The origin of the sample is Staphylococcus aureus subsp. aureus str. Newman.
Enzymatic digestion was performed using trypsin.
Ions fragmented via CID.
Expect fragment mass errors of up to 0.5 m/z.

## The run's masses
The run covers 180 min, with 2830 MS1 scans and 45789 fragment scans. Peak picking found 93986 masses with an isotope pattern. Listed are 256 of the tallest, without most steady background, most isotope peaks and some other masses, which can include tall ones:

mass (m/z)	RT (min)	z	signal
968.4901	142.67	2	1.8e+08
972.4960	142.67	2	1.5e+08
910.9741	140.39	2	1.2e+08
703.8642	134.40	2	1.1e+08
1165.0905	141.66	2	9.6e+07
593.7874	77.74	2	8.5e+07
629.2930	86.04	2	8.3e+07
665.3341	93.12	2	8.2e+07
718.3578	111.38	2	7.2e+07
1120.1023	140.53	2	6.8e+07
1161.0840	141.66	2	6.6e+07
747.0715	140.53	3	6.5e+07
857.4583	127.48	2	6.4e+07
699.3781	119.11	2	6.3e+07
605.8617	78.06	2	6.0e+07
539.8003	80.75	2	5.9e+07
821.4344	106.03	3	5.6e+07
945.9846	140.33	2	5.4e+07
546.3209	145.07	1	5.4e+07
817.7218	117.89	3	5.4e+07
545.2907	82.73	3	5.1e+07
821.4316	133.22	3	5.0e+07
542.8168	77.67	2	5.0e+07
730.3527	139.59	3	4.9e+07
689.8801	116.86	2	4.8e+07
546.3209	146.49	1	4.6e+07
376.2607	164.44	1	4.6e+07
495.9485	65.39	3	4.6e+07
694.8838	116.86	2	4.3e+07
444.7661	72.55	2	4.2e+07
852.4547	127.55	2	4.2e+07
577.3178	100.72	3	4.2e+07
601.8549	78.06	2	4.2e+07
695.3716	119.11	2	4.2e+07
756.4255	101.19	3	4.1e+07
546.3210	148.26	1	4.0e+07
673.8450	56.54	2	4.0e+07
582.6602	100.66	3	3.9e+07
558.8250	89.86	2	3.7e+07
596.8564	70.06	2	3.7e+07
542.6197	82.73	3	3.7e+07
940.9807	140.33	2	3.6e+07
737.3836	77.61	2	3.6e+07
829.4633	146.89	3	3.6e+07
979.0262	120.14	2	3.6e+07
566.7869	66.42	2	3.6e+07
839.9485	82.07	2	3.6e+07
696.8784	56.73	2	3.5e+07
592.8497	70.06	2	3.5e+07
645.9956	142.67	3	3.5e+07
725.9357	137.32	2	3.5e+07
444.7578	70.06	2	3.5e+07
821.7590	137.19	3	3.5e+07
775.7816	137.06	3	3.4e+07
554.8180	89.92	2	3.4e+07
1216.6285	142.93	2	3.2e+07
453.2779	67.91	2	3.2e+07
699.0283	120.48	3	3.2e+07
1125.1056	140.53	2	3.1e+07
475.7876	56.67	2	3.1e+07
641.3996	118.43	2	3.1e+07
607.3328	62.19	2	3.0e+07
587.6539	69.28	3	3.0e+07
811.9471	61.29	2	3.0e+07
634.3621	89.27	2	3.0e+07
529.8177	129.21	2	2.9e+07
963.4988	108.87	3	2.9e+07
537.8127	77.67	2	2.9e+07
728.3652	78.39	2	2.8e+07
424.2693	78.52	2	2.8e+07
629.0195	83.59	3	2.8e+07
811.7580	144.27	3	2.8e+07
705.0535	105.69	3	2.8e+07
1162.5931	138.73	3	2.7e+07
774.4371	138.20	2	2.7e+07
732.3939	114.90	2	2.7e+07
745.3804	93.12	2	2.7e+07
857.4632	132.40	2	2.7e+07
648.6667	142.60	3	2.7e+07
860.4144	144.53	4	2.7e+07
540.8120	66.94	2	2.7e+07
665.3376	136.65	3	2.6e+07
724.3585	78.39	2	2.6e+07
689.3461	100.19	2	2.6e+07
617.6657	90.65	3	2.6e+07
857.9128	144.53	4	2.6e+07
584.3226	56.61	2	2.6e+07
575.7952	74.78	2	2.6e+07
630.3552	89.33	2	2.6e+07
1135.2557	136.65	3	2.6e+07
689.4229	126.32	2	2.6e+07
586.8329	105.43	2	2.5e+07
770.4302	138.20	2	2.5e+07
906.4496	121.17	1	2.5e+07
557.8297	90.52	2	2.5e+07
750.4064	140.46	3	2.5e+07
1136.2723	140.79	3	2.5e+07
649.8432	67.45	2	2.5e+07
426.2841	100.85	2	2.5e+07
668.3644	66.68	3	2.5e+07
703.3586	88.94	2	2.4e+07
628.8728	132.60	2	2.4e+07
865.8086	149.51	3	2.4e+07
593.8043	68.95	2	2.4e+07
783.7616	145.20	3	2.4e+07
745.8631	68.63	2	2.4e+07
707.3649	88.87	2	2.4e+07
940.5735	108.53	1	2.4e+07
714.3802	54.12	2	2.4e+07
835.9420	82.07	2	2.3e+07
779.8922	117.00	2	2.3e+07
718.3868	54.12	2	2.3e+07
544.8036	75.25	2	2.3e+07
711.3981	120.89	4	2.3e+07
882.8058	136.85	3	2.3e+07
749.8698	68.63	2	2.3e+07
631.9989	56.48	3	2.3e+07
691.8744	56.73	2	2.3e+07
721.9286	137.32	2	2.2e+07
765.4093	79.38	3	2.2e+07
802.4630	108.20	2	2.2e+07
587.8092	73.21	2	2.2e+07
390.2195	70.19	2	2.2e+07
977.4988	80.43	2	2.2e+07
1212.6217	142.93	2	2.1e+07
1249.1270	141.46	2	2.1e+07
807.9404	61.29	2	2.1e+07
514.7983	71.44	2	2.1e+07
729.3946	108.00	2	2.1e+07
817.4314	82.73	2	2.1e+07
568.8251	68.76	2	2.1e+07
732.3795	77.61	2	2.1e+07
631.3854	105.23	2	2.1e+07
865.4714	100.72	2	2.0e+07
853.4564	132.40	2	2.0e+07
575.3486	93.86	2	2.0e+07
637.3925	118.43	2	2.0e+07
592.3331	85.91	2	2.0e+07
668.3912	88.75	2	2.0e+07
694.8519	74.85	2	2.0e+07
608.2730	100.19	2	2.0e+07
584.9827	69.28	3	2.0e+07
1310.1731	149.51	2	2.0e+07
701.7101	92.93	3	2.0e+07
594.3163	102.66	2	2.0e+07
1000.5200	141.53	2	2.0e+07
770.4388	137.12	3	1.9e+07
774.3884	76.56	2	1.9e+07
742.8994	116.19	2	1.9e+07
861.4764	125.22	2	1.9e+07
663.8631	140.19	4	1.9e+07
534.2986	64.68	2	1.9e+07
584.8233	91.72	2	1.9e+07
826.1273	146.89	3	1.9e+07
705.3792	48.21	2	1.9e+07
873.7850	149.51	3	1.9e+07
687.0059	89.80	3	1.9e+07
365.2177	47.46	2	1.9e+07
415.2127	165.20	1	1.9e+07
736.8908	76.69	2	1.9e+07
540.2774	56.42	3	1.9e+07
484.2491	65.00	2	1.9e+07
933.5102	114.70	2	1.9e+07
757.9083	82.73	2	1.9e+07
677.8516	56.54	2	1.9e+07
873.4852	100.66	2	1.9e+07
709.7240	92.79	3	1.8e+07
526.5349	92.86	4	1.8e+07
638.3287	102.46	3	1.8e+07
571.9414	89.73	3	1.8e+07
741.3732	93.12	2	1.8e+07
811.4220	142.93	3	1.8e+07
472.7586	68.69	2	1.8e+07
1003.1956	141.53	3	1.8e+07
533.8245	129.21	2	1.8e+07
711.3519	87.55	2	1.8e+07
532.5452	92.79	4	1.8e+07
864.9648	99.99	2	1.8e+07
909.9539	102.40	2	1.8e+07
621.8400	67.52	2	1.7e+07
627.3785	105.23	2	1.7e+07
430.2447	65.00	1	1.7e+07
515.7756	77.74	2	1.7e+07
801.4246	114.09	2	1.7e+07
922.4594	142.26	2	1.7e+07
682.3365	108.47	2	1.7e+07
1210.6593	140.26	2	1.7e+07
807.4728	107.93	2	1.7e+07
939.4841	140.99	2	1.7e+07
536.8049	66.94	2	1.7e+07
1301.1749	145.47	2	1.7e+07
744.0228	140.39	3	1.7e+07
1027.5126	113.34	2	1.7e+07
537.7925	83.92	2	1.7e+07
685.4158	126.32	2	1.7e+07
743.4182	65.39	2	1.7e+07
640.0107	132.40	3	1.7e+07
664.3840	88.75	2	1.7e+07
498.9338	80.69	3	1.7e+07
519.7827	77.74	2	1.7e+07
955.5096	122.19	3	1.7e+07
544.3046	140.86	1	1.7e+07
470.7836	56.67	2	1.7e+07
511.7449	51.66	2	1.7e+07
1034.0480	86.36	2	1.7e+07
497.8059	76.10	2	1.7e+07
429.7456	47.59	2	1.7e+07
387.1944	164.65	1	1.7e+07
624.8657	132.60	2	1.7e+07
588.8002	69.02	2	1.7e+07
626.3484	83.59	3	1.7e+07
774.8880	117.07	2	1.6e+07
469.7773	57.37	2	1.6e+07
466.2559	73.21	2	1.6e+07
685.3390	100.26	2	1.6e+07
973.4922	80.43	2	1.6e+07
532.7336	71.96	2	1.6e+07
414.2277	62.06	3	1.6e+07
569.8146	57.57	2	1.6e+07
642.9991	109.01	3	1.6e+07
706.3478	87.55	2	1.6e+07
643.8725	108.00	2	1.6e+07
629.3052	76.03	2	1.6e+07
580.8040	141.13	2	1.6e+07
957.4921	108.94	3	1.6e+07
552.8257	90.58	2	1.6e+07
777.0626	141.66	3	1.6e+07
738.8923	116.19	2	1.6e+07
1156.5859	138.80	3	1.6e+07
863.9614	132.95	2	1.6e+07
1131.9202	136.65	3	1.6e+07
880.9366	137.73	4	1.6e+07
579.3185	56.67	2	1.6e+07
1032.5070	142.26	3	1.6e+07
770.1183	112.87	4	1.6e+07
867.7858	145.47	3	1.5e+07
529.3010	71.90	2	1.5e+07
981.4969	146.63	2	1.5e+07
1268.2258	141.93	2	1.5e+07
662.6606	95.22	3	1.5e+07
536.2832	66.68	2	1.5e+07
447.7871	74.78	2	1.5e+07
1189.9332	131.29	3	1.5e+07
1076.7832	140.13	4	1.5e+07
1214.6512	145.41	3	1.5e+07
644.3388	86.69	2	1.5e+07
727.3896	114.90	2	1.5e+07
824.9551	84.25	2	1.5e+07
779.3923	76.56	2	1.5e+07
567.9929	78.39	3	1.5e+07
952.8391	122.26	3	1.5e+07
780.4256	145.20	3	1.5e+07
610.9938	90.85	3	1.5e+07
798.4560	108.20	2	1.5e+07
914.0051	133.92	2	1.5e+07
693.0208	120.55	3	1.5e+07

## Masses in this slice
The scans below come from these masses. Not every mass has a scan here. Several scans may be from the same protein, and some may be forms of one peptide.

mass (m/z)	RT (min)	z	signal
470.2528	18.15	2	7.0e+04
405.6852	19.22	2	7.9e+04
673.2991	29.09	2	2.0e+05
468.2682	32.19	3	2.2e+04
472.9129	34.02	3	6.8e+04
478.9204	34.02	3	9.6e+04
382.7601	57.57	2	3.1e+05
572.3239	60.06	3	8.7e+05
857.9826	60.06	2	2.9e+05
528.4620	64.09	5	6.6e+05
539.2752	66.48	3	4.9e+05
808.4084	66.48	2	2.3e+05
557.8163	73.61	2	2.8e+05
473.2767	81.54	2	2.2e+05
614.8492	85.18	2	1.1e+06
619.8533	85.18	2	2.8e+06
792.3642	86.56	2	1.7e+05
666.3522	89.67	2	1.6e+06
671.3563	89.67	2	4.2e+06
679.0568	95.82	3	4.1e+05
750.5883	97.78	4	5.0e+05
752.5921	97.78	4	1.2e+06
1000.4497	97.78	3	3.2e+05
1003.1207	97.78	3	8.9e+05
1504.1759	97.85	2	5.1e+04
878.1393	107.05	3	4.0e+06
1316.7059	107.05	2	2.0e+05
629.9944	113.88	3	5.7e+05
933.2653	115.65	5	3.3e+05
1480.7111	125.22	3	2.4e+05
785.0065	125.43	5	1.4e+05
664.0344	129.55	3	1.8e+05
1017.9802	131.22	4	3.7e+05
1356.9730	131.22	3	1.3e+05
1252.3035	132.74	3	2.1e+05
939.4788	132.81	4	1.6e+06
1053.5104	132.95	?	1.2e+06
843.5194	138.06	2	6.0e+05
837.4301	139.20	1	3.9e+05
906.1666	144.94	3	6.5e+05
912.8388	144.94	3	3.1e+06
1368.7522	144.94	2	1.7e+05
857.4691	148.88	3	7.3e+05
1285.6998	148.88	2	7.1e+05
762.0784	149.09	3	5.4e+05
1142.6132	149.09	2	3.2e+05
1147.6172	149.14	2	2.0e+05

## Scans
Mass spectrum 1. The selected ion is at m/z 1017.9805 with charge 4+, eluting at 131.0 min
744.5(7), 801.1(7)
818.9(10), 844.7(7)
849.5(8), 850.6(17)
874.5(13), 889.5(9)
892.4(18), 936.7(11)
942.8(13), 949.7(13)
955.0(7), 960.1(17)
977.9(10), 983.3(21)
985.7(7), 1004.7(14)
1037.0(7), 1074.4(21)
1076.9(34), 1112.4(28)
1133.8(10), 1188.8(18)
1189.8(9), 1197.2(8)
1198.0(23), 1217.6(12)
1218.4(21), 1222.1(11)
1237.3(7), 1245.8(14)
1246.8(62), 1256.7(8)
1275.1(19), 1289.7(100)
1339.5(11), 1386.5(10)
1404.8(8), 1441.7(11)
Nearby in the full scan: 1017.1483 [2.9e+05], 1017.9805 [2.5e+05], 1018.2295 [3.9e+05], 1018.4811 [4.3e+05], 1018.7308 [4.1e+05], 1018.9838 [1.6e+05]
First choice: EEHGYFEPQQFENPANPEVHELTTGPELLQQFEGK [0.90]
Explained peaks: y7 849.5, y23+++ 850.6, b7-H2O 874.5, b7 892.4, y19++ 1076.9, y20++ 1133.8, y10 1188.8, y10 13C 1189.8, y22++ or a10 1217.6, y11 1245.8, y23++ 1275.1, b33+++ 1289.7, y24++ 1339.5

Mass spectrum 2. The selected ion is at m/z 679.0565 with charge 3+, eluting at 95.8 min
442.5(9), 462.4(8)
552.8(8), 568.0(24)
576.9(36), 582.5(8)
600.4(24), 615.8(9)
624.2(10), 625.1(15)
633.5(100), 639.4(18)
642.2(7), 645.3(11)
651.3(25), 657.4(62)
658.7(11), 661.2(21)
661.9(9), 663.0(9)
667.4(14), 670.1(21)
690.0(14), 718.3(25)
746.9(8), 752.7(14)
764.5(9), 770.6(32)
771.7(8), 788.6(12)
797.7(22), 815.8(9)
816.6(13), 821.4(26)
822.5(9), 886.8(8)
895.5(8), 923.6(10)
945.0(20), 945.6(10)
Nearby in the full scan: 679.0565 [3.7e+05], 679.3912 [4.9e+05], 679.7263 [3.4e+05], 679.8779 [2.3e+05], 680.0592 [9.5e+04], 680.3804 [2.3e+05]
First choice: [+57.0215]-AQKPVDNITQIIGGTPVVK [0.55]
Explained peaks: y4 or y9++ 442.5, b8++ 462.4, b10-H2O++ 568.0, b10++ 576.9, y6-H2O 582.5, y6 600.4, b11++ 633.5, y7 657.4, b12++ 690.0, b14++ 746.9, y8 770.6, y8 13C 771.7, b15-H2O++ 788.6, b15++ 797.7, b8 923.6

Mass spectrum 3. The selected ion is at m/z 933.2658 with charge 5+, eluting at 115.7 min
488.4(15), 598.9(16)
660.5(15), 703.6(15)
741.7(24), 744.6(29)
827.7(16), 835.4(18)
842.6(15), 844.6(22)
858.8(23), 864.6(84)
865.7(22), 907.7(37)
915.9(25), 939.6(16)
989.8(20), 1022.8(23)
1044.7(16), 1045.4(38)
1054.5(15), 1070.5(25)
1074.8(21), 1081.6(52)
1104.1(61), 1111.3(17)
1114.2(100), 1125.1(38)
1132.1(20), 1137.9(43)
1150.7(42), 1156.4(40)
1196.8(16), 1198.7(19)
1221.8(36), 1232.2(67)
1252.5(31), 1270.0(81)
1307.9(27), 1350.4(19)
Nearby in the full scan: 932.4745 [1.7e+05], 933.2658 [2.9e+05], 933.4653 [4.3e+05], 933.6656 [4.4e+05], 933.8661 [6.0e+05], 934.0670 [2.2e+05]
First choice: AK[+8.0142]ELK[+8.0142]EEHGYFEPQQFENPANPEVHELTTGPELLQQFEGK[+8.0142] [0.85]
Explained peaks: y4 488.4, y10++ 598.9, b21+++ 835.4, b7 844.6, b15++ 915.9, b17++ 1054.5, b18++ 1111.3, y20++ 1137.9, b30+++ 1156.4, y10 1196.8, y22++ 1221.8, b21++ 1252.5

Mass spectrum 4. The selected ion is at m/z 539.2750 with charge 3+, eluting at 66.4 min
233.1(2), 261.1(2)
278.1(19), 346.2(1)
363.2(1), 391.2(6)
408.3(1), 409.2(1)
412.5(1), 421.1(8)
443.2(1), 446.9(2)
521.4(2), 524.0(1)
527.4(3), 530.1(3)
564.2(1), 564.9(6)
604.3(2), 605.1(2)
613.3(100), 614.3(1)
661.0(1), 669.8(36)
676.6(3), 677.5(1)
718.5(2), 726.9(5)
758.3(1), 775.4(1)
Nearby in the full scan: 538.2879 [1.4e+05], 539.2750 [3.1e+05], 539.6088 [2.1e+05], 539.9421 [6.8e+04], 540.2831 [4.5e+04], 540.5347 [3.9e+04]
First choice: YNIPTADYK[+8.0142]EVER[+10.0083] [0.90]
Explained peaks: b2 278.1, b3 391.2, y6++ 421.1, y9++ 564.9, y10-H2O++ 604.3, y10++ 613.3, y11++ 669.8, y12++ 726.9

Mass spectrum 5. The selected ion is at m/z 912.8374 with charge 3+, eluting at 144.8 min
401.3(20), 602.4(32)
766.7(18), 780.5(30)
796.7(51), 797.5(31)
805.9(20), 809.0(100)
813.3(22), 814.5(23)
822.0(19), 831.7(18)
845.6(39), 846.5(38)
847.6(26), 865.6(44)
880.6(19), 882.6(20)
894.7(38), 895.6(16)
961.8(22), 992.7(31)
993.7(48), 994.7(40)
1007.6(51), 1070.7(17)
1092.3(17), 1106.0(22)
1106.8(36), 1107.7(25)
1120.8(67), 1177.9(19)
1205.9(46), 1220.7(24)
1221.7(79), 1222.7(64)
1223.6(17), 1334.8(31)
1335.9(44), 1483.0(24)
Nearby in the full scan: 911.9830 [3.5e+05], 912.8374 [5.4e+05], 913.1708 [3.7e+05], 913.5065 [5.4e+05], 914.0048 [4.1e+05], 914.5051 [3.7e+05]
First choice: R[+10.0083]QNVDWVVIGPEQPLIDGLADILR[+10.0083] [0.90]
Explained peaks: b13++ 766.7, y14++ 780.5, b14-H2O++ 805.9, y15++ 809.0, y16++ 865.6, a7 880.6, y8 882.6, b8 1007.6, b19++ 1070.7, b20++ or y20-H2O++ 1106.0, b9 1120.8, b10 1177.9, y11 1205.9, y22++ 1221.7

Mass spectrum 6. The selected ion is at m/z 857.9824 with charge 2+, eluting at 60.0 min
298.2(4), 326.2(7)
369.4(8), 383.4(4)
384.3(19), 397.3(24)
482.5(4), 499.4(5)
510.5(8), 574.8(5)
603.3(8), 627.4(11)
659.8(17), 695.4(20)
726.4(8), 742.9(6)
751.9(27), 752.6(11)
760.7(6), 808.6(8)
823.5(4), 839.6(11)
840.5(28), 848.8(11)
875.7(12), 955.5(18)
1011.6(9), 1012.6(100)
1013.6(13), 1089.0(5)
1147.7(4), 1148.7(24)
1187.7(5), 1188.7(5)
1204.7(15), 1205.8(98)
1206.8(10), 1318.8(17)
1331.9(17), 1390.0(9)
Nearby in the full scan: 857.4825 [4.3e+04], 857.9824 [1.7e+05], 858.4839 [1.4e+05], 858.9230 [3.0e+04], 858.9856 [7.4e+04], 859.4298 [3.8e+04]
First choice: VILAIGK[+8.0142]GDNVQDAQR[+10.0083] [0.99]
Explained peaks: a3 298.2, b3 326.2, a4 369.4, y3 384.3, b4 397.3, y4 499.4, b5 510.5, y10++ 574.8, y11++ 603.3, y5 627.4, y12++ 659.8, y13++ 695.4, y6 726.4, y14++ 751.9, b8 760.7, y15++ 808.6, y7-NH3 823.5, y7 840.5, b9 875.7, y8 955.5, y9 1012.6, y9 13C 1013.6, b11 1089.0, y10 1148.7, y11-H2O 1187.7, y11-NH3 1188.7, y11 1205.8, y11 13C 1206.8, y12 1318.8, b13 1331.9, y13 1390.0

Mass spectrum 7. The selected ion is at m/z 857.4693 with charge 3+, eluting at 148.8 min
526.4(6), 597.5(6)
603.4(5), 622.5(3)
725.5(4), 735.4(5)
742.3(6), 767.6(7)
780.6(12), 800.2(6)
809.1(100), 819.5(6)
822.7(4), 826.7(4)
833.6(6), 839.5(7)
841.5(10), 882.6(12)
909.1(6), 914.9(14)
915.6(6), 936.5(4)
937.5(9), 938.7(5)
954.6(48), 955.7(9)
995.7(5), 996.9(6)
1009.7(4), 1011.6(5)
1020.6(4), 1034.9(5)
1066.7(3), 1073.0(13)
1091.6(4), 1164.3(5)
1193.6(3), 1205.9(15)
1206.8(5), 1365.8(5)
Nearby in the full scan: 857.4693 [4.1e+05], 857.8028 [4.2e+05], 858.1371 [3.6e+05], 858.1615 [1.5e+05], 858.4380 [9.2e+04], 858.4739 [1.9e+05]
Compared with scan 5, the neutral mass is about 166.10 Da lighter. The peaks in common include scan 5's y8, y11, y14++ and y15++. Shifted by that mass: that scan's b8 to 841.5 (b7 here), b9 to 954.6 (b8 here), b10 to 1011.6 (b9 here).
First choice: QNVDWVVIGPEQPLIDGLADILR[+10.0083] [0.99]
Explained peaks: y4 526.4, y5 597.5, y11++ 603.4, b6-NH3 725.5, b6 742.3, y7 767.6, y14++ 780.6, y15++ 809.1, b7 841.5, y8 882.6, y17++ 914.9, b8-H2O 936.5, b8-NH3 937.5, b8 954.6, b8 13C 955.7, y9 995.7, b9 1011.6, b10-NH3 1091.6, y11 1205.9, y11 13C 1206.8, b12 1365.8

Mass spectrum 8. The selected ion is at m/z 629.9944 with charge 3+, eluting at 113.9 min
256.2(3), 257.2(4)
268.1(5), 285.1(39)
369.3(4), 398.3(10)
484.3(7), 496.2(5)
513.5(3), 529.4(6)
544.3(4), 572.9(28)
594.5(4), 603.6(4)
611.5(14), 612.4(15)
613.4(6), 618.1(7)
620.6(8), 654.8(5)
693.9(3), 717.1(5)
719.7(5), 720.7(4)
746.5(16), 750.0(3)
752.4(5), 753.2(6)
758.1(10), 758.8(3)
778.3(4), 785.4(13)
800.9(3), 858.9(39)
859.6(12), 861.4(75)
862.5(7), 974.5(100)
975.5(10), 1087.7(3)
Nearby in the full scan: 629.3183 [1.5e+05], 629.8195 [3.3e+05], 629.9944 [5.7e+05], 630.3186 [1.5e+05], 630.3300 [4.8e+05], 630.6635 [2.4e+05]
First choice: no peptide assigned

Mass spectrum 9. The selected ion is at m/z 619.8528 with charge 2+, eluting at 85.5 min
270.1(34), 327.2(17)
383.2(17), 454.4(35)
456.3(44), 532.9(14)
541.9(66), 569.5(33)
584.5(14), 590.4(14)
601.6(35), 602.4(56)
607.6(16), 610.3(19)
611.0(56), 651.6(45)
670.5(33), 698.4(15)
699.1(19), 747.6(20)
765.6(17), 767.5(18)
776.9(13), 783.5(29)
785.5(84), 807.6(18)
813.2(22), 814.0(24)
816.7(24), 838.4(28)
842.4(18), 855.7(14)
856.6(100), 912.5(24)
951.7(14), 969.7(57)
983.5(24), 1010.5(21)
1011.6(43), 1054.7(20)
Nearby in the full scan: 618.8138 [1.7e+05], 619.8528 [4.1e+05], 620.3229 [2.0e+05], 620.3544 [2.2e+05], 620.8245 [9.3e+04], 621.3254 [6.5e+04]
First choice: GVIIADTIEAAR[+10.0083] [0.99]
Explained peaks: y3 327.2, b4 383.2, b5 454.4, y4 456.3, y10-H2O++ 532.9, y10++ 541.9, y5 or b6 569.5, precursor-H2O++ 611.0, y6 670.5, b8-H2O 765.6, y7-H2O 767.5, b8 783.5, y7 785.5, y8 856.6, b9 912.5, y9 969.7, b10 983.5, b11 1054.7

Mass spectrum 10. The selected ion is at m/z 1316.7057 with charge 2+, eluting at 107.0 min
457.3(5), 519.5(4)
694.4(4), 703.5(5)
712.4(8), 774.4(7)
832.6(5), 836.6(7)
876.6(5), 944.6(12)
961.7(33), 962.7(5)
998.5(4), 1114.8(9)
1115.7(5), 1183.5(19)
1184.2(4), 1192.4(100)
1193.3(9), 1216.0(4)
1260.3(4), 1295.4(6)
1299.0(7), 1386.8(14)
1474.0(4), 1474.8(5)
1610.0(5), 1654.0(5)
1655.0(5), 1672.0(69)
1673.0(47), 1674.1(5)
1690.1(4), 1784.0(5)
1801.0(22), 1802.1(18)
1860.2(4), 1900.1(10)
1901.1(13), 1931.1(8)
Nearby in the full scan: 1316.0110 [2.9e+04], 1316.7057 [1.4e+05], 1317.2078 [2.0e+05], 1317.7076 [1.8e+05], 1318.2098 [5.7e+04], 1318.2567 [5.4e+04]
First choice: IK[+8.0142]PGDTIVEPTSGNTGIGLAFVC[+57.0215]AAK[+8.0142] [0.98]
Explained peaks: y4 457.3, b5 519.5, y6 703.5, y7 774.4, b8 832.6, y9 or b9-NH3 944.6, b9 961.7, b9 13C 962.7, y11 1114.8, y11 13C 1115.7, y24-H2O++ 1183.5, y24++ 1192.4, y25++ 1260.3, y14 1386.8, y15 1474.0, y17-H2O 1654.0, y17 1672.0, y17 13C 1673.0, y18-NH3 1784.0, y18 1801.0, y18 13C 1802.1, y19 1900.1, y19 13C 1901.1

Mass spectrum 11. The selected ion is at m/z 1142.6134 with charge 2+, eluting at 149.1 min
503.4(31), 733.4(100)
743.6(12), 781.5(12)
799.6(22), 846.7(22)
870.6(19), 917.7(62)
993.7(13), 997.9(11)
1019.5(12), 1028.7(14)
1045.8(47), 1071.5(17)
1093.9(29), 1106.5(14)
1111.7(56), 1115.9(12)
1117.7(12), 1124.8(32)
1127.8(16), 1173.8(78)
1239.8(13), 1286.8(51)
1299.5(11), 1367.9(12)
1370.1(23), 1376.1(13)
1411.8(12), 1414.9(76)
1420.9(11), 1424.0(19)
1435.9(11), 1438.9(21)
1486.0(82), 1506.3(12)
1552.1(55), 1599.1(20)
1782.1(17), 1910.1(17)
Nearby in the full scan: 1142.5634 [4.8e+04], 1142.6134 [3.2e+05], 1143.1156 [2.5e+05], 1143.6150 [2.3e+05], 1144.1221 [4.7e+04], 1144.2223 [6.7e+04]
First choice: GVTVEEAIAQLQQAITEQLSR [0.99]
Explained peaks: y4 503.4, y6 733.4, y13++ 743.6, b8-H2O 781.5, b8 799.6, y7 846.7, b9 870.6, y8 917.7, y9-NH3 1028.7, y9 1045.8, b11-H2O 1093.9, b11 1111.7, y10 1173.8, b12 1239.8, y11 1286.8, b13 1367.9, y12 1414.9, b14-H2O 1420.9, b14 1438.9, y13 1486.0, b15 1552.1, y14 1599.1, b17 1782.1, b18 1910.1

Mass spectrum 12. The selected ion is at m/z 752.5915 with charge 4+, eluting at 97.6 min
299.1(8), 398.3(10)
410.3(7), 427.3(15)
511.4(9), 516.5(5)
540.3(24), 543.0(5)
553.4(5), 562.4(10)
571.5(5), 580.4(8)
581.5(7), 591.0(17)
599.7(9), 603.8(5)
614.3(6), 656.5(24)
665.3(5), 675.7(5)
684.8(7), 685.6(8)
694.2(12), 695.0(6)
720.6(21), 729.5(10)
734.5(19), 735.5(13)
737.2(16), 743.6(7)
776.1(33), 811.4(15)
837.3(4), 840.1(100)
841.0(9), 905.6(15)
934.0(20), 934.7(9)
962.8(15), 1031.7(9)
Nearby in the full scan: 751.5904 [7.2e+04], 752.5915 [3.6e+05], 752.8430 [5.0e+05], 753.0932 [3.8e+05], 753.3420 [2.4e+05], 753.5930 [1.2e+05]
First choice: AFDHDEGPNTGGMGAYC[+57.0215]PVPHISDDVLK[+8.0142] [0.90]
Explained peaks: y5++ 299.1, y9++ 516.5, b10++ 543.0, b11++ 571.5, y5-NH3 580.4, b12++ 599.7, y11++ 614.3, b13++ 665.3, y19+++ 675.7, b14-H2O++ 684.8, b14++ or y12++ 694.2, b15++ 729.5, y13++ 776.1, y15++ 840.1, y16++ 905.6, y17++ 934.0, y18++ 962.8, y9 1031.7

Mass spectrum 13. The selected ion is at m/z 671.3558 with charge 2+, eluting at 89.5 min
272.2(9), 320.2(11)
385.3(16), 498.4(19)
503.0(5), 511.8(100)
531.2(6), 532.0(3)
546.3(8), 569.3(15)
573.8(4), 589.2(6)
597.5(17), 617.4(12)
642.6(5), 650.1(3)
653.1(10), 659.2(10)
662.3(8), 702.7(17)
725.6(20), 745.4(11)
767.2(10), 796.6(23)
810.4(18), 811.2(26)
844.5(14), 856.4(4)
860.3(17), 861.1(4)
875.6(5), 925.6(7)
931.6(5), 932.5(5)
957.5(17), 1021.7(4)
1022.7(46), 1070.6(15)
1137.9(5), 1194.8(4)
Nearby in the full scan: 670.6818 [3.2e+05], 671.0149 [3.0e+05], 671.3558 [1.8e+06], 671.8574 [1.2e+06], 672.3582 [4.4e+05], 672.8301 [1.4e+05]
First choice: FGDPEAQVLLSR[+10.0083] [0.99]
Explained peaks: y2 272.2, b3 320.2, y3 385.3, y4 498.4, y9-H2O++ 503.0, y9++ 511.8, b5 546.3, y10++ 569.3, y5 597.5, b6 617.4, y6 725.6, b7 745.4, y7 796.6, b8 844.5, y8 925.6, b9 957.5, y9 1022.7, b10 1070.6, y11 1194.8

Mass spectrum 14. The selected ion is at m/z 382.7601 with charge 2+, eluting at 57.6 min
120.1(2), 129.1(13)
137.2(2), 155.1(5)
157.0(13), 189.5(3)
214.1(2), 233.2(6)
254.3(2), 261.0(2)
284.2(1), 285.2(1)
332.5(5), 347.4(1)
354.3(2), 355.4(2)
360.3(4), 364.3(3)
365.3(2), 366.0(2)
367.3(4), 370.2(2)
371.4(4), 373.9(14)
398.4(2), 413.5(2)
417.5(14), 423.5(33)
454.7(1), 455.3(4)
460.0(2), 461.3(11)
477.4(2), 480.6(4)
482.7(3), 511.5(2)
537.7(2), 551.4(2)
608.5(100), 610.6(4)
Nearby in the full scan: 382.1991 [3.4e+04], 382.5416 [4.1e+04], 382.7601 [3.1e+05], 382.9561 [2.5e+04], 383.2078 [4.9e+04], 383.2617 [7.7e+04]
First choice: GVGALLVK[+8.0142] [0.99]
Explained peaks: a2 129.1, y1 155.1, b2 157.0, y2 254.3, y3 367.3, precursor-H2O++ 373.9, y4 480.6, y5 551.4, y6 608.5, b7 610.6

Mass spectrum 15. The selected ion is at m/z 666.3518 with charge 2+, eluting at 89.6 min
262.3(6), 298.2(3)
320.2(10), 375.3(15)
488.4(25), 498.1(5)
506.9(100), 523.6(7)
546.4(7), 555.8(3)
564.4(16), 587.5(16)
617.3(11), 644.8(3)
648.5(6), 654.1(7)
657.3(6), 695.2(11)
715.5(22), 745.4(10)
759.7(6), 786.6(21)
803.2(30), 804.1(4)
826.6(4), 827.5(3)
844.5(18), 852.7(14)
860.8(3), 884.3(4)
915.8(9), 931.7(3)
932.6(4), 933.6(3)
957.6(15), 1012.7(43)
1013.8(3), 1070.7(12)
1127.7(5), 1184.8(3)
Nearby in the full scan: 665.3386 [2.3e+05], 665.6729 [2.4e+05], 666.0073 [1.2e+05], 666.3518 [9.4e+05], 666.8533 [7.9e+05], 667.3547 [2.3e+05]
Compared with scan 13, the neutral mass is about 10.01 Da lighter. Shared peaks include that scan's b3, b5, b6, b7, b8, b9 and b10. Shifted by that mass: that scan's y2 to 262.3, y3 to 375.3, y4 to 488.4, y5 to 587.5, y6 to 715.5.
First choice: FGDPEAQVLLSR [0.99]
Explained peaks: y2 262.3, b3 320.2, y3 375.3, y4 488.4, y9++ 506.9, b5 546.4, y10++ 564.4, y5 587.5, b6 617.3, y6 715.5, b7 745.4, y7 786.6, b8-H2O 826.6, b8 844.5, y8 915.8, b9 957.6, y9 1012.7, y9 13C 1013.8, b10 1070.7, y10 1127.7, y11 1184.8

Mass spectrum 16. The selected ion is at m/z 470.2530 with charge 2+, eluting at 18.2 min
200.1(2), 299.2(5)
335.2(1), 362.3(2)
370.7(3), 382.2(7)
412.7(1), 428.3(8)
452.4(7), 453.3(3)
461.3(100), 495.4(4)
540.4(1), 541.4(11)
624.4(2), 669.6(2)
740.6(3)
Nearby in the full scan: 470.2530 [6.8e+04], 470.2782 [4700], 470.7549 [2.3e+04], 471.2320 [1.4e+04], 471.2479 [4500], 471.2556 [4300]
First choice: QAAQIEGSK[+8.0142] [0.99]
Explained peaks: y3 299.2, y7++ 370.7, b4-NH3 382.2, y4 428.3, precursor-H2O++ 461.3, b5-NH3 495.4, y5 541.4, y7 740.6

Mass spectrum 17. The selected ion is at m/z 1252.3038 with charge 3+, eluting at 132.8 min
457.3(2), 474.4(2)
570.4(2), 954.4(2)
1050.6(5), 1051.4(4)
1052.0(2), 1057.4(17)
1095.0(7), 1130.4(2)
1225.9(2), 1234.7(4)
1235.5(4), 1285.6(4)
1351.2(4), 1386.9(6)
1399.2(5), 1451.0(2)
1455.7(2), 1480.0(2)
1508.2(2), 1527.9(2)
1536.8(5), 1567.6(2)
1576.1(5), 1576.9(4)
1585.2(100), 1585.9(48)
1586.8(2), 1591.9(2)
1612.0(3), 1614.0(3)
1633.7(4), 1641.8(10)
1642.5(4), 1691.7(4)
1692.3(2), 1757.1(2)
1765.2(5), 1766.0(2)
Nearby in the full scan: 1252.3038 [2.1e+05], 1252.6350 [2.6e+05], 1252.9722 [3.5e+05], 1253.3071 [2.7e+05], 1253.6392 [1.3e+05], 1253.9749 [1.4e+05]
First choice: QVFVIPGNEAMTPIAEVHTEISEPDHQAILDFAK[+8.0142] [0.90]
Explained peaks: b4 474.4, y9 1050.6, y22-H2O++ 1225.9, y22++ 1234.7, y23++ 1285.6, y26++ 1451.0, y29++ 1585.2, y14 1591.9, b31++ 1691.7, b32++ 1765.2

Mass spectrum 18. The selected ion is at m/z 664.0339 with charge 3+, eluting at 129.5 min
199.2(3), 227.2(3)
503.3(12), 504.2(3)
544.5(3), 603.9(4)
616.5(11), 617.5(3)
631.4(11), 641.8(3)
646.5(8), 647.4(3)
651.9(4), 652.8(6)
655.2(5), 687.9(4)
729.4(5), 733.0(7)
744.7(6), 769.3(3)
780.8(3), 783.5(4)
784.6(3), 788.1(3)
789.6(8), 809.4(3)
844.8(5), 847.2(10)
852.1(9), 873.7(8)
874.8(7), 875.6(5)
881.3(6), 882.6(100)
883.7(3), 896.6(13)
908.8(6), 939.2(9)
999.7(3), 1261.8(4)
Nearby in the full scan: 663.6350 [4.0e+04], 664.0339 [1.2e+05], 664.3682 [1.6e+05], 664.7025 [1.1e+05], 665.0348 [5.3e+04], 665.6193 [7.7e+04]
First choice: ILADLEESKFDILSQLR [0.99]
Explained peaks: a2 199.2, b2 227.2, y4 503.3, y4 13C 504.2, y10++ 603.9, y5 616.5, y5 13C 617.5, b11++ 631.4, b12++ 687.9, y6 729.4, y12++ 733.0, b13++ 744.7, b14++ 788.1, y13++ 789.6, y14++ 847.2, b15++ 852.1, y15-H2O++ 873.7, y15++ 882.6, b16++ 908.8, y16++ 939.2, b9 999.7, b11 1261.8

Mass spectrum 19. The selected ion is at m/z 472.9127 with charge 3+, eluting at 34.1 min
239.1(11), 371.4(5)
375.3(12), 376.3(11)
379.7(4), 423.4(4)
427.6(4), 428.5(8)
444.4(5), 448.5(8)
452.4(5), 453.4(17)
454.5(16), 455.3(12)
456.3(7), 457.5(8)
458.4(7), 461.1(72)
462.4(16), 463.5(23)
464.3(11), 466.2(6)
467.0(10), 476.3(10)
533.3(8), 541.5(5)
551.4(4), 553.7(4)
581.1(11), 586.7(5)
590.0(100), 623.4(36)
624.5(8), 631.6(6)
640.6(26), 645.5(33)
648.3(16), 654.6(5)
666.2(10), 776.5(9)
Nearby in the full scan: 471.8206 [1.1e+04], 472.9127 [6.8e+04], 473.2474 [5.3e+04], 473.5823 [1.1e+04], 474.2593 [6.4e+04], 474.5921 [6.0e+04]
First choice: HTPSQDKFTISR [0.99]
Explained peaks: b2 239.1, y3 375.3, b8-H2O++ 462.4, precursor-H2O+++ 467.0, y4 476.3, y9++ 541.5, b5 551.4, y10++ 590.0, y5 623.4, y5 13C 624.5, y11++ 640.6, b6-H2O 648.3, b6 666.2

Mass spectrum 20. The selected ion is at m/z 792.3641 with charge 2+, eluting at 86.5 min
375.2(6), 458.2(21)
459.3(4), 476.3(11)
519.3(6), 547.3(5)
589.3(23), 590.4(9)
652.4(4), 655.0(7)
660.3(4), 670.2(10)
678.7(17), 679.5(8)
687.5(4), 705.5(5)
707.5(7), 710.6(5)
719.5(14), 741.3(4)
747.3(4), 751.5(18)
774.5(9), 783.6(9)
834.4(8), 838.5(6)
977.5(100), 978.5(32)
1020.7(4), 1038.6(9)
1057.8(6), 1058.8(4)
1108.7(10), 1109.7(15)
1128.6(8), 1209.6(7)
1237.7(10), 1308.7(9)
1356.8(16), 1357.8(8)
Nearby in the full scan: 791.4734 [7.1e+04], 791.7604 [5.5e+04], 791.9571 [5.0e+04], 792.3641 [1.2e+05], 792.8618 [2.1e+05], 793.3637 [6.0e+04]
First choice: [+57.0215]-AVFTMPETMSQER [0.70]
Explained peaks: b3 375.2, b4-H2O 458.2, b4-H2O 13C 459.3, b4 476.3, y4 519.3, b5-H2O 589.3, b5-H2O 13C 590.4, y11-H2O++ 670.2, y11++ 678.7, y12-H2O++ 719.5, y6 751.5, precursor-H2O++ 783.6, y8 977.5, y8 13C 978.5, y9 1108.7, y10 1209.6, y11 1356.8, y11 13C 1357.8

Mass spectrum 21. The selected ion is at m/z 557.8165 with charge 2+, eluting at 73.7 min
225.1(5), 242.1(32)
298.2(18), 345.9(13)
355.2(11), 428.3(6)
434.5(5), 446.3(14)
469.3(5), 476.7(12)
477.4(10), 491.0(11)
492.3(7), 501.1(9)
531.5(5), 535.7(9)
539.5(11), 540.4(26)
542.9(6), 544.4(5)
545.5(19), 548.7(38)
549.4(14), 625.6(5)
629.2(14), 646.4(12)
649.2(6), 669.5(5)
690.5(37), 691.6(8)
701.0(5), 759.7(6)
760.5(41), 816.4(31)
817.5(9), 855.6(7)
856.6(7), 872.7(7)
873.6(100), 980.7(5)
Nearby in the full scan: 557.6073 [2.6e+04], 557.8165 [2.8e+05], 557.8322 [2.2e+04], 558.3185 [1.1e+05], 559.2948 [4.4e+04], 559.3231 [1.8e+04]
First choice: LQINTVNFR[+10.0083] [0.99]
Explained peaks: b2-NH3 225.1, b2 242.1, b3 355.2, y3 446.3, b4 469.3, y4 545.5, precursor-H2O++ 548.7, y5 646.4, b6 669.5, y6 760.5, y7-H2O 855.6, y7 873.6

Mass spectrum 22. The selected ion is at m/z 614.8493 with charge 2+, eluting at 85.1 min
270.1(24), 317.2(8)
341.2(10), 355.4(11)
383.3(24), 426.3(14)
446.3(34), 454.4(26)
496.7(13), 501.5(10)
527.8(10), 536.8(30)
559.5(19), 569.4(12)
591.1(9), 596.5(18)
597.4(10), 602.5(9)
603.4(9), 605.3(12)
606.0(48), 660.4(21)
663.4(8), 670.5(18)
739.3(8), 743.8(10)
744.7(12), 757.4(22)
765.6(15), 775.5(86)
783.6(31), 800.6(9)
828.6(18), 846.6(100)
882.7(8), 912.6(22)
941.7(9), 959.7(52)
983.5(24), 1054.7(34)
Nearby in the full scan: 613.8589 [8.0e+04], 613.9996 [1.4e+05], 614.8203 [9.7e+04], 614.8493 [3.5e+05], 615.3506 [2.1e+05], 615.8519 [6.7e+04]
Against scan 9, the neutral mass is about 10.01 Da lighter. Recurring here: scan 9's b4, b5, b8, b9, b10 and b11. Shifted by that mass: that scan's y3 to 317.2, y4 to 446.3, y6 to 660.4, y7 to 775.5, y8 to 846.6.
First choice: GVIIADTIEAAR [0.99]
Explained peaks: y3 317.2, a4 355.4, b4 383.3, a5 426.3, y4 446.3, b5 454.4, y10++ 536.8, y5 559.5, b6 569.4, precursor-H2O++ 606.0, y6 660.4, b7 670.5, y7-H2O 757.4, b8-H2O 765.6, y7 775.5, b8 783.6, y8 846.6, b9 912.6, y9 959.7, b10 983.5, b11 1054.7

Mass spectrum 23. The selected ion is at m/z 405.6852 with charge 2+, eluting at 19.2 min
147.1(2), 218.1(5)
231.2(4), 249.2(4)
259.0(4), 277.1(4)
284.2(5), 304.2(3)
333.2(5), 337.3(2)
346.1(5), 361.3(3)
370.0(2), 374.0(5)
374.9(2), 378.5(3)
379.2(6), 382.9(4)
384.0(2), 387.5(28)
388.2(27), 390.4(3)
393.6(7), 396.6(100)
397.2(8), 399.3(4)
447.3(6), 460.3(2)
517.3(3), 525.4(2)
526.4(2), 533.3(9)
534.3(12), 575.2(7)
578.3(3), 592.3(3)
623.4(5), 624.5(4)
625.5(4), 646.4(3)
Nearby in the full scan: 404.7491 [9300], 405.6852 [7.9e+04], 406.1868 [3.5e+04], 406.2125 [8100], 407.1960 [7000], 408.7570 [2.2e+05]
First choice: no reliable match

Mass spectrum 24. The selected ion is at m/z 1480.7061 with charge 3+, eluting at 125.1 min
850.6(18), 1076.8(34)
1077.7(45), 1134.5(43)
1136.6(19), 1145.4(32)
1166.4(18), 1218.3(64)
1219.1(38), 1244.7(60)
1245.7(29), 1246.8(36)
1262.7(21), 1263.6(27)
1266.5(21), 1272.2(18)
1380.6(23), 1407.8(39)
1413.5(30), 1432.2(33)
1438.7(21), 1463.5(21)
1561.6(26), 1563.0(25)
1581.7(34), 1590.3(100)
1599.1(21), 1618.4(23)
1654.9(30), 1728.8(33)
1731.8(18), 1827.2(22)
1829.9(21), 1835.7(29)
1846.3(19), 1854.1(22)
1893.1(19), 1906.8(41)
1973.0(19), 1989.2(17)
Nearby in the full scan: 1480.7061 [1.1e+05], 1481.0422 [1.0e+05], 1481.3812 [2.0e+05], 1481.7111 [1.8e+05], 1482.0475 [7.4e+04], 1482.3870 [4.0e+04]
First choice: ELKEEHGYFEPQQFENPANPEVHELTTGPELLQQ[+0.9840]FEGK [0.15]; else ELKEEHGYFEPQQFENPANPEVHELTTGPELLQ[+0.9840]QFEGK [0.15]; else ELKEEHGYFEPQQFENPAN[+0.9840]PEVHELTTGPELLQQFEGK [0.15]
Localization is not certain.
Explained peaks for the first candidate: y7 or y23+++ 850.6, y19++ 1076.8, y20++ 1134.5, y22++ 1218.3, y11 1246.8, b10 1262.7, y25++ 1413.5, b37+++ 1432.2, y14 1561.6, y33++ 1906.8

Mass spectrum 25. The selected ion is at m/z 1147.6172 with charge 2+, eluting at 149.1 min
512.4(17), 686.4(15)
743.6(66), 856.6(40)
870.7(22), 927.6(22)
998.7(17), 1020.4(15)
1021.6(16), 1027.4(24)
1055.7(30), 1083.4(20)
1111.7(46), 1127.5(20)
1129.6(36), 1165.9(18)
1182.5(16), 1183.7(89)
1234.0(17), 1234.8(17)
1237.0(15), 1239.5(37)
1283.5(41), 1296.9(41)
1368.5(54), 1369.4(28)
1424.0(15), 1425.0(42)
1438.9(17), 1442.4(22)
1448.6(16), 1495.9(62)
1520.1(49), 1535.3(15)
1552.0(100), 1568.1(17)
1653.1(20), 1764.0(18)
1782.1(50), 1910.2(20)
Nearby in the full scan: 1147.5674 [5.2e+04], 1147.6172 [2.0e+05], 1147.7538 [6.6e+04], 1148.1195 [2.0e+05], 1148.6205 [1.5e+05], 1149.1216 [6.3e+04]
Against scan 11, this peptide measures about 10.01 Da heavier. Recurring here: scan 11's b9, b11, b14, b15, b17 and b18. Shifted by that mass: that scan's y6 to 743.6, y7 to 856.6, y8 to 927.6, y9 to 1055.7, y10 to 1183.7.
First choice: GVTVEEAIAQLQQAITEQLSR[+10.0083] [0.99]
Explained peaks: b7 686.4, y6 743.6, y7 856.6, b9 870.7, y8 927.6, b10 998.7, y9 1055.7, b11 1111.7, y10-H2O 1165.9, y10 1183.7, y11 1296.9, y12 1425.0, b14 1438.9, y13 1495.9, b15 1552.0, b16 1653.1, b17-H2O 1764.0, b17 1782.1, b18 1910.2

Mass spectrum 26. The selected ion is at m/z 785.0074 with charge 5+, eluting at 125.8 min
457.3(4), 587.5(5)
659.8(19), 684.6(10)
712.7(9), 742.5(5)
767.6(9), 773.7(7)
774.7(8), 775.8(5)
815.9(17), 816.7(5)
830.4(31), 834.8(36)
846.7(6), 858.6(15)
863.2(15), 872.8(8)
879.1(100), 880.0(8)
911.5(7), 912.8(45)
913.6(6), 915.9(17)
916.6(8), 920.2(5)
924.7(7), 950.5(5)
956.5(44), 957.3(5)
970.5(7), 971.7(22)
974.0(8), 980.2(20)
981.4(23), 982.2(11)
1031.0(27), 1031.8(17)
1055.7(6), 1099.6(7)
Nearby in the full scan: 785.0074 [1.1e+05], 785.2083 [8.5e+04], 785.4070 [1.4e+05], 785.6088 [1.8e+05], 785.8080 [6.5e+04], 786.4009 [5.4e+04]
First choice: QVFVIPGNEAMTPIAEVHTEISEPDHQAILDFAK[+8.0142]R[+10.0083] [0.40]
Explained peaks: b4-NH3 457.3, b5 587.5, b6 684.6, y6 767.6, y22+++ 846.7, y23+++ 879.1, y24+++ 912.8, y25+++ or a9 956.5, y26+++ 980.2, b10 1055.7

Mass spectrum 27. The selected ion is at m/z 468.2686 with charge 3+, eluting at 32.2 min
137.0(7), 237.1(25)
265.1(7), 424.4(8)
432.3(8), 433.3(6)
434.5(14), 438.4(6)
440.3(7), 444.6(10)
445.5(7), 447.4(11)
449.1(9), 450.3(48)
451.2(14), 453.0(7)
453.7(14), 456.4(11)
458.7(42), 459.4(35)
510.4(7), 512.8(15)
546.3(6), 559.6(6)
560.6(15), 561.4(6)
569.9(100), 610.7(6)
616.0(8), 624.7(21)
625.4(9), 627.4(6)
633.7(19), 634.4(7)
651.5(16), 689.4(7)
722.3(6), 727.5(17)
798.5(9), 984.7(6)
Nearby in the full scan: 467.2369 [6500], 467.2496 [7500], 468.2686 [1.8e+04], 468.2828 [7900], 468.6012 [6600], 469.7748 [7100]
First choice: TYNK[+8.0142]R[+10.0083]PDLIEK[+8.0142] [0.99]
Explained peaks: y1-H2O 137.0, a2 237.1, b2 265.1, y10+++ 434.5, b7-H2O++ 438.4, y7++ 444.6, b7++ 447.4, y4 510.4, y8++ 512.8, b9++ 560.6, y9++ 569.9, b10-H2O++ 616.0, b10++ 624.7, y5 625.4, y10++ 651.5, y6 722.3

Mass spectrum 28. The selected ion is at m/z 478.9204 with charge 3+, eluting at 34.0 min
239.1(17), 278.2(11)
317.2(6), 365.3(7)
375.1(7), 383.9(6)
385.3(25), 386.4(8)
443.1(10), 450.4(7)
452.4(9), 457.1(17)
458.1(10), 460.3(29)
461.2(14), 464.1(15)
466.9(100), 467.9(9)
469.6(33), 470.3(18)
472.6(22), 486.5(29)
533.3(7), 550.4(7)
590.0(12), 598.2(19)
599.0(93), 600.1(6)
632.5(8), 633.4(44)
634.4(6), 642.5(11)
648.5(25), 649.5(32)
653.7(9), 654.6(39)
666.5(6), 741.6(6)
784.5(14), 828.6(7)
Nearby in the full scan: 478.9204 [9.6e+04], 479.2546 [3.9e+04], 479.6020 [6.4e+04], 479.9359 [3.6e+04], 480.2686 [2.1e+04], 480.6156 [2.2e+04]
Relative to scan 19, the neutral mass is about 18.02 Da heavier. Shared peaks include scan 19's b2 and b6. Moved by the same mass, divided by the ion's charge: scan 19's y9++ to 550.4, y10++ to 599.0, y11++ to 649.5.
First choice: HTPSQDK[+8.0142]FTISR[+10.0083] [0.99]
Explained peaks: b2 239.1, y3 or y6++ 385.3, y7++ 443.1, y4 486.5, b5-H2O 533.3, y9++ 550.4, y10-H2O++ 590.0, y10++ 599.0, y5 633.4, y5 13C 634.4, y11++ 649.5, b6 666.5, b7-H2O 784.5

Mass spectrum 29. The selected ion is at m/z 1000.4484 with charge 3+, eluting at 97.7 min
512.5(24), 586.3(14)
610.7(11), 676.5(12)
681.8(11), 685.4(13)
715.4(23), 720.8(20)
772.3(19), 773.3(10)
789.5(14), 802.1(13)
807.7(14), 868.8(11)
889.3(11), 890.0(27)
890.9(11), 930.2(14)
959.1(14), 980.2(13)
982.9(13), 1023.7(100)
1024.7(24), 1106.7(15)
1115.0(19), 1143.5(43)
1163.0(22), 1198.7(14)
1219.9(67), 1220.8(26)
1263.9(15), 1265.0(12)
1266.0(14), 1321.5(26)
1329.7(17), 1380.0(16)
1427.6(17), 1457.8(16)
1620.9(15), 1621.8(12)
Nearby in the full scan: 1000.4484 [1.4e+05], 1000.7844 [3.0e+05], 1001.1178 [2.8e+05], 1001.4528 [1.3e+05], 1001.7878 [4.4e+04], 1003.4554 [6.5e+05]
Relative to scan 12, this peptide measures about 8.01 Da lighter. Shifted by that mass, divided by the ion's charge: that scan's y9 to 1023.7, y9++ to 512.5, y11++ to 610.7, y17++ to 930.2.
First choice: AFDHDEGPNTGGMGAYC[+57.0215]PVPHISDDVLK [0.99]
Explained peaks: y9++ 512.5, b5 586.3, y11++ 610.7, y6 676.5, b6 715.4, y13++ or b7 772.3, y7 789.5, b16-H2O++ 802.1, y14++ 807.7, y17++ 930.2, b19-H2O++ 980.2, y9 1023.7, y9 13C 1024.7, y21++ 1115.0, y22++ 1143.5, b12 1198.7, y11 1219.9, y11 13C 1220.8, b24++ 1263.9, b25++ 1321.5, b13 1329.7, y12 1380.0, b27++ 1427.6, b15 1457.8, b16 1620.9, b16 13C 1621.8

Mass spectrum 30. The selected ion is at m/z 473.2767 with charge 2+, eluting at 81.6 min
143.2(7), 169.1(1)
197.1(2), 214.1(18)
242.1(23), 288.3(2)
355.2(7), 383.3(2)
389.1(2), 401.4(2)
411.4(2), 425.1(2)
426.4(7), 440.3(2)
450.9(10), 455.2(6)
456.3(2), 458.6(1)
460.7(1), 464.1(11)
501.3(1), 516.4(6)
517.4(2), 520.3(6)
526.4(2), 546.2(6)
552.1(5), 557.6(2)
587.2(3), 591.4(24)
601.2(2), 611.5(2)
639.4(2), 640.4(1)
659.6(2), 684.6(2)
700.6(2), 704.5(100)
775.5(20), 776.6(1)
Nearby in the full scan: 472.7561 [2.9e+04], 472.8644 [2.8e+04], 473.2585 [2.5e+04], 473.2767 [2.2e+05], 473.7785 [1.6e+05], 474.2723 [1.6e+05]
First choice: [+57.0215]-IALAMIEK [0.85]
Explained peaks: a1 143.2, a2 214.1, b2 242.1, b3 355.2, b4 426.4, precursor-H2O++ 464.1, y4 520.3, b5 557.6, y5 591.4, y6 704.5, y7 775.5, y7 13C 776.6

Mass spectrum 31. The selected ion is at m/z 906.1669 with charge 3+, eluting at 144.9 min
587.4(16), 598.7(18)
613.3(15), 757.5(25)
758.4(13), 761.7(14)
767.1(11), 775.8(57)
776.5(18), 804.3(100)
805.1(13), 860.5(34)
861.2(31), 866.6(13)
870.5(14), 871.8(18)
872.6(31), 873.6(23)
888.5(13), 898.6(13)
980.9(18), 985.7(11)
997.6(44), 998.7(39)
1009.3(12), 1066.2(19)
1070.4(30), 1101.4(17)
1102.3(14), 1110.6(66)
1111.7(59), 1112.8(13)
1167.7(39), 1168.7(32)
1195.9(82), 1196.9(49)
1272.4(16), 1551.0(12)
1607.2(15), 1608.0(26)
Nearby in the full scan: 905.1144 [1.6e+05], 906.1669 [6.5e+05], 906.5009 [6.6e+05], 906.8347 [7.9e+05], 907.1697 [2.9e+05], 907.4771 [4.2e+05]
First choice: RQNVDWVVIGPEQPLIDGLADILR [0.99]
Explained peaks: y5 587.4, y11++ 598.7, b5 613.3, y7 757.5, y7 13C 758.4, b13++ 761.7, y14++ 775.8, y15++ 804.3, y16++ 860.5, b15++ 866.6, a7 870.5, y8 872.6, b7 898.6, b17++ 980.9, y9 985.7, b8 997.6, b18++ 1009.3, b20++ or y20-H2O++ 1101.4, y20++ or b9 1110.6, b10 1167.7, b10 13C 1168.7, y11 1195.9, y11 13C 1196.9

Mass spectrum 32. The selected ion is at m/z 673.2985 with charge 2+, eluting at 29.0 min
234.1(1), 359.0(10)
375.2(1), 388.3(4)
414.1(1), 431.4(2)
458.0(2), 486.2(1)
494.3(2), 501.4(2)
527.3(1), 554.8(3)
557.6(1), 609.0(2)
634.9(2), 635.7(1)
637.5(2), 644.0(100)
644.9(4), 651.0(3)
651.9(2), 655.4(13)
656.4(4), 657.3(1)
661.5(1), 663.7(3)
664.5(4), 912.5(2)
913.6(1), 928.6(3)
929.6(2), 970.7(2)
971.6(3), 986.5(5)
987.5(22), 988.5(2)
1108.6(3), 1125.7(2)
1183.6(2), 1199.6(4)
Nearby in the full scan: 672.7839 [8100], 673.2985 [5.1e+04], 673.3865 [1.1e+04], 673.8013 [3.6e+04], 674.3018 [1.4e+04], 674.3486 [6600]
First choice: no reliable match

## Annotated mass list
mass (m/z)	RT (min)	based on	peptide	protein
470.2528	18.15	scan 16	QAAQIEGSK[+8.0142]	purD
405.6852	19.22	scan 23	unassigned	-
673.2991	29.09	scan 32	unassigned	-
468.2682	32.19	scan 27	TYNK[+8.0142]R[+10.0083]PDLIEK[+8.0142]	trmD
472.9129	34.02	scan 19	HTPSQDKFTISR	obg
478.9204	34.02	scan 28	HTPSQDK[+8.0142]FTISR[+10.0083]	obg
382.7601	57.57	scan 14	GVGALLVK[+8.0142]	cysteine desulfurase (A0A0H3KD37)
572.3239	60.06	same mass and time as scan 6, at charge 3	VILAIGK[+8.0142]GDNVQDAQR[+10.0083]	purD
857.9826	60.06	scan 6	VILAIGK[+8.0142]GDNVQDAQR[+10.0083]	purD
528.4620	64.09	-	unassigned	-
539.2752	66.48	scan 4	YNIPTADYK[+8.0142]EVER[+10.0083]	purD
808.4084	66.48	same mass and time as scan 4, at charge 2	YNIPTADYK[+8.0142]EVER[+10.0083]	purD
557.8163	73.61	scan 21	LQINTVNFR[+10.0083]	trmD
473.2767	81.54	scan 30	[+57.0215]-IALAMIEK	cysK
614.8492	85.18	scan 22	GVIIADTIEAAR	purD
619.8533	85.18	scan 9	GVIIADTIEAAR[+10.0083]	purD
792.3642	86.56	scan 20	[+57.0215]-AVFTMPETMSQER (uncertain)	cysK, if the peptide is right
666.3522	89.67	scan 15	FGDPEAQVLLSR	purD
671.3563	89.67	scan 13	FGDPEAQVLLSR[+10.0083]	purD
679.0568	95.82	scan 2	[+57.0215]-AQKPVDNITQIIGGTPVVK (uncertain)	cysK, if the peptide is right
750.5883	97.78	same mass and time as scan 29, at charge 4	AFDHDEGPNTGGMGAYC[+57.0215]PVPHISDDVLK	purD
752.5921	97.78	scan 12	AFDHDEGPNTGGMGAYC[+57.0215]PVPHISDDVLK[+8.0142]	purD
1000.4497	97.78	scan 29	AFDHDEGPNTGGMGAYC[+57.0215]PVPHISDDVLK	purD
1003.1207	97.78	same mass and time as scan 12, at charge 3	AFDHDEGPNTGGMGAYC[+57.0215]PVPHISDDVLK[+8.0142]	purD
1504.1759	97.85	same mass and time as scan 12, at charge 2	AFDHDEGPNTGGMGAYC[+57.0215]PVPHISDDVLK[+8.0142]	purD
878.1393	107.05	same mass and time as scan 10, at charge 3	IK[+8.0142]PGDTIVEPTSGNTGIGLAFVC[+57.0215]AAK[+8.0142]	cysK
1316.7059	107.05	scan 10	IK[+8.0142]PGDTIVEPTSGNTGIGLAFVC[+57.0215]AAK[+8.0142]	cysK
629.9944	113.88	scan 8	unassigned	-
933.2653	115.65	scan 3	AK[+8.0142]ELK[+8.0142]EEHGYFEPQQFENPANPEVHELTTGPELLQQFEGK[+8.0142]	cysK
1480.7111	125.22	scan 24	ELKEEHGYFEPQQFENPANPEVHELTTGPELLQQ[+0.9840]FEGK (only a guess)	cysK, if the peptide is right
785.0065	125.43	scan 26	QVFVIPGNEAMTPIAEVHTEISEPDHQAILDFAK[+8.0142]R[+10.0083] (only a guess)	a variant or close relative of purD, if the peptide is right
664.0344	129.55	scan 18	ILADLEESKFDILSQLR	Cyclic-di-AMP phosphodiesterase (A0A0H3K601)
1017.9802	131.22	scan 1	EEHGYFEPQQFENPANPEVHELTTGPELLQQFEGK	cysK
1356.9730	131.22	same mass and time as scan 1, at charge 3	EEHGYFEPQQFENPANPEVHELTTGPELLQQFEGK	cysK
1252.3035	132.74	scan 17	QVFVIPGNEAMTPIAEVHTEISEPDHQAILDFAK[+8.0142]	a variant or close relative of purD
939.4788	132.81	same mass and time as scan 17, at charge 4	QVFVIPGNEAMTPIAEVHTEISEPDHQAILDFAK[+8.0142]	a variant or close relative of purD
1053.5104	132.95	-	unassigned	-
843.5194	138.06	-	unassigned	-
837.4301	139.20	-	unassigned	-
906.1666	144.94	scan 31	RQNVDWVVIGPEQPLIDGLADILR	a variant or close relative of purD
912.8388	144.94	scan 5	R[+10.0083]QNVDWVVIGPEQPLIDGLADILR[+10.0083]	a variant or close relative of purD
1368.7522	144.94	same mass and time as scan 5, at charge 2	R[+10.0083]QNVDWVVIGPEQPLIDGLADILR[+10.0083]	a variant or close relative of purD
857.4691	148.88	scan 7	QNVDWVVIGPEQPLIDGLADILR[+10.0083]	purD
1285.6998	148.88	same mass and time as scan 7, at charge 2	QNVDWVVIGPEQPLIDGLADILR[+10.0083]	purD
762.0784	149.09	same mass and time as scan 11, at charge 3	GVTVEEAIAQLQQAITEQLSR	Cyclic-di-AMP phosphodiesterase (A0A0H3K601)
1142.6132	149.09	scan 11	GVTVEEAIAQLQQAITEQLSR	Cyclic-di-AMP phosphodiesterase (A0A0H3K601)
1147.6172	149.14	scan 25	GVTVEEAIAQLQQAITEQLSR[+10.0083]	Cyclic-di-AMP phosphodiesterase (A0A0H3K601)

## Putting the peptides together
- Scans 1, 3, 10 and 30: 4 peptides of Cysteine synthase (cysK, P63870). These scans cover residues 49-56, 63-88 and 131-170 of its 310 residues. Scans 2, 20 and 24 may belong here too.
- Scans 4, 5, 6, 7, 9, 12, 13, 15, 16, 17, 22, 29 and 31: 9 peptides of Phosphoribosylamine--glycine ligase (purD, P65895) or of its close relatives. Scan 26 may belong here too.
- Scans 11, 18 and 25: 2 peptides of Cyclic-di-AMP phosphodiesterase (NWMN_0013, A0A0H3K601). These scans cover residues 233-249 and 631-651 of its 655 residues.
- Scans 21 and 27: 2 peptides of tRNA (guanine-N(1)-)-methyltransferase (trmD, A6QGE0). These scans cover residues 31-39 and 214-224 of its 245 residues.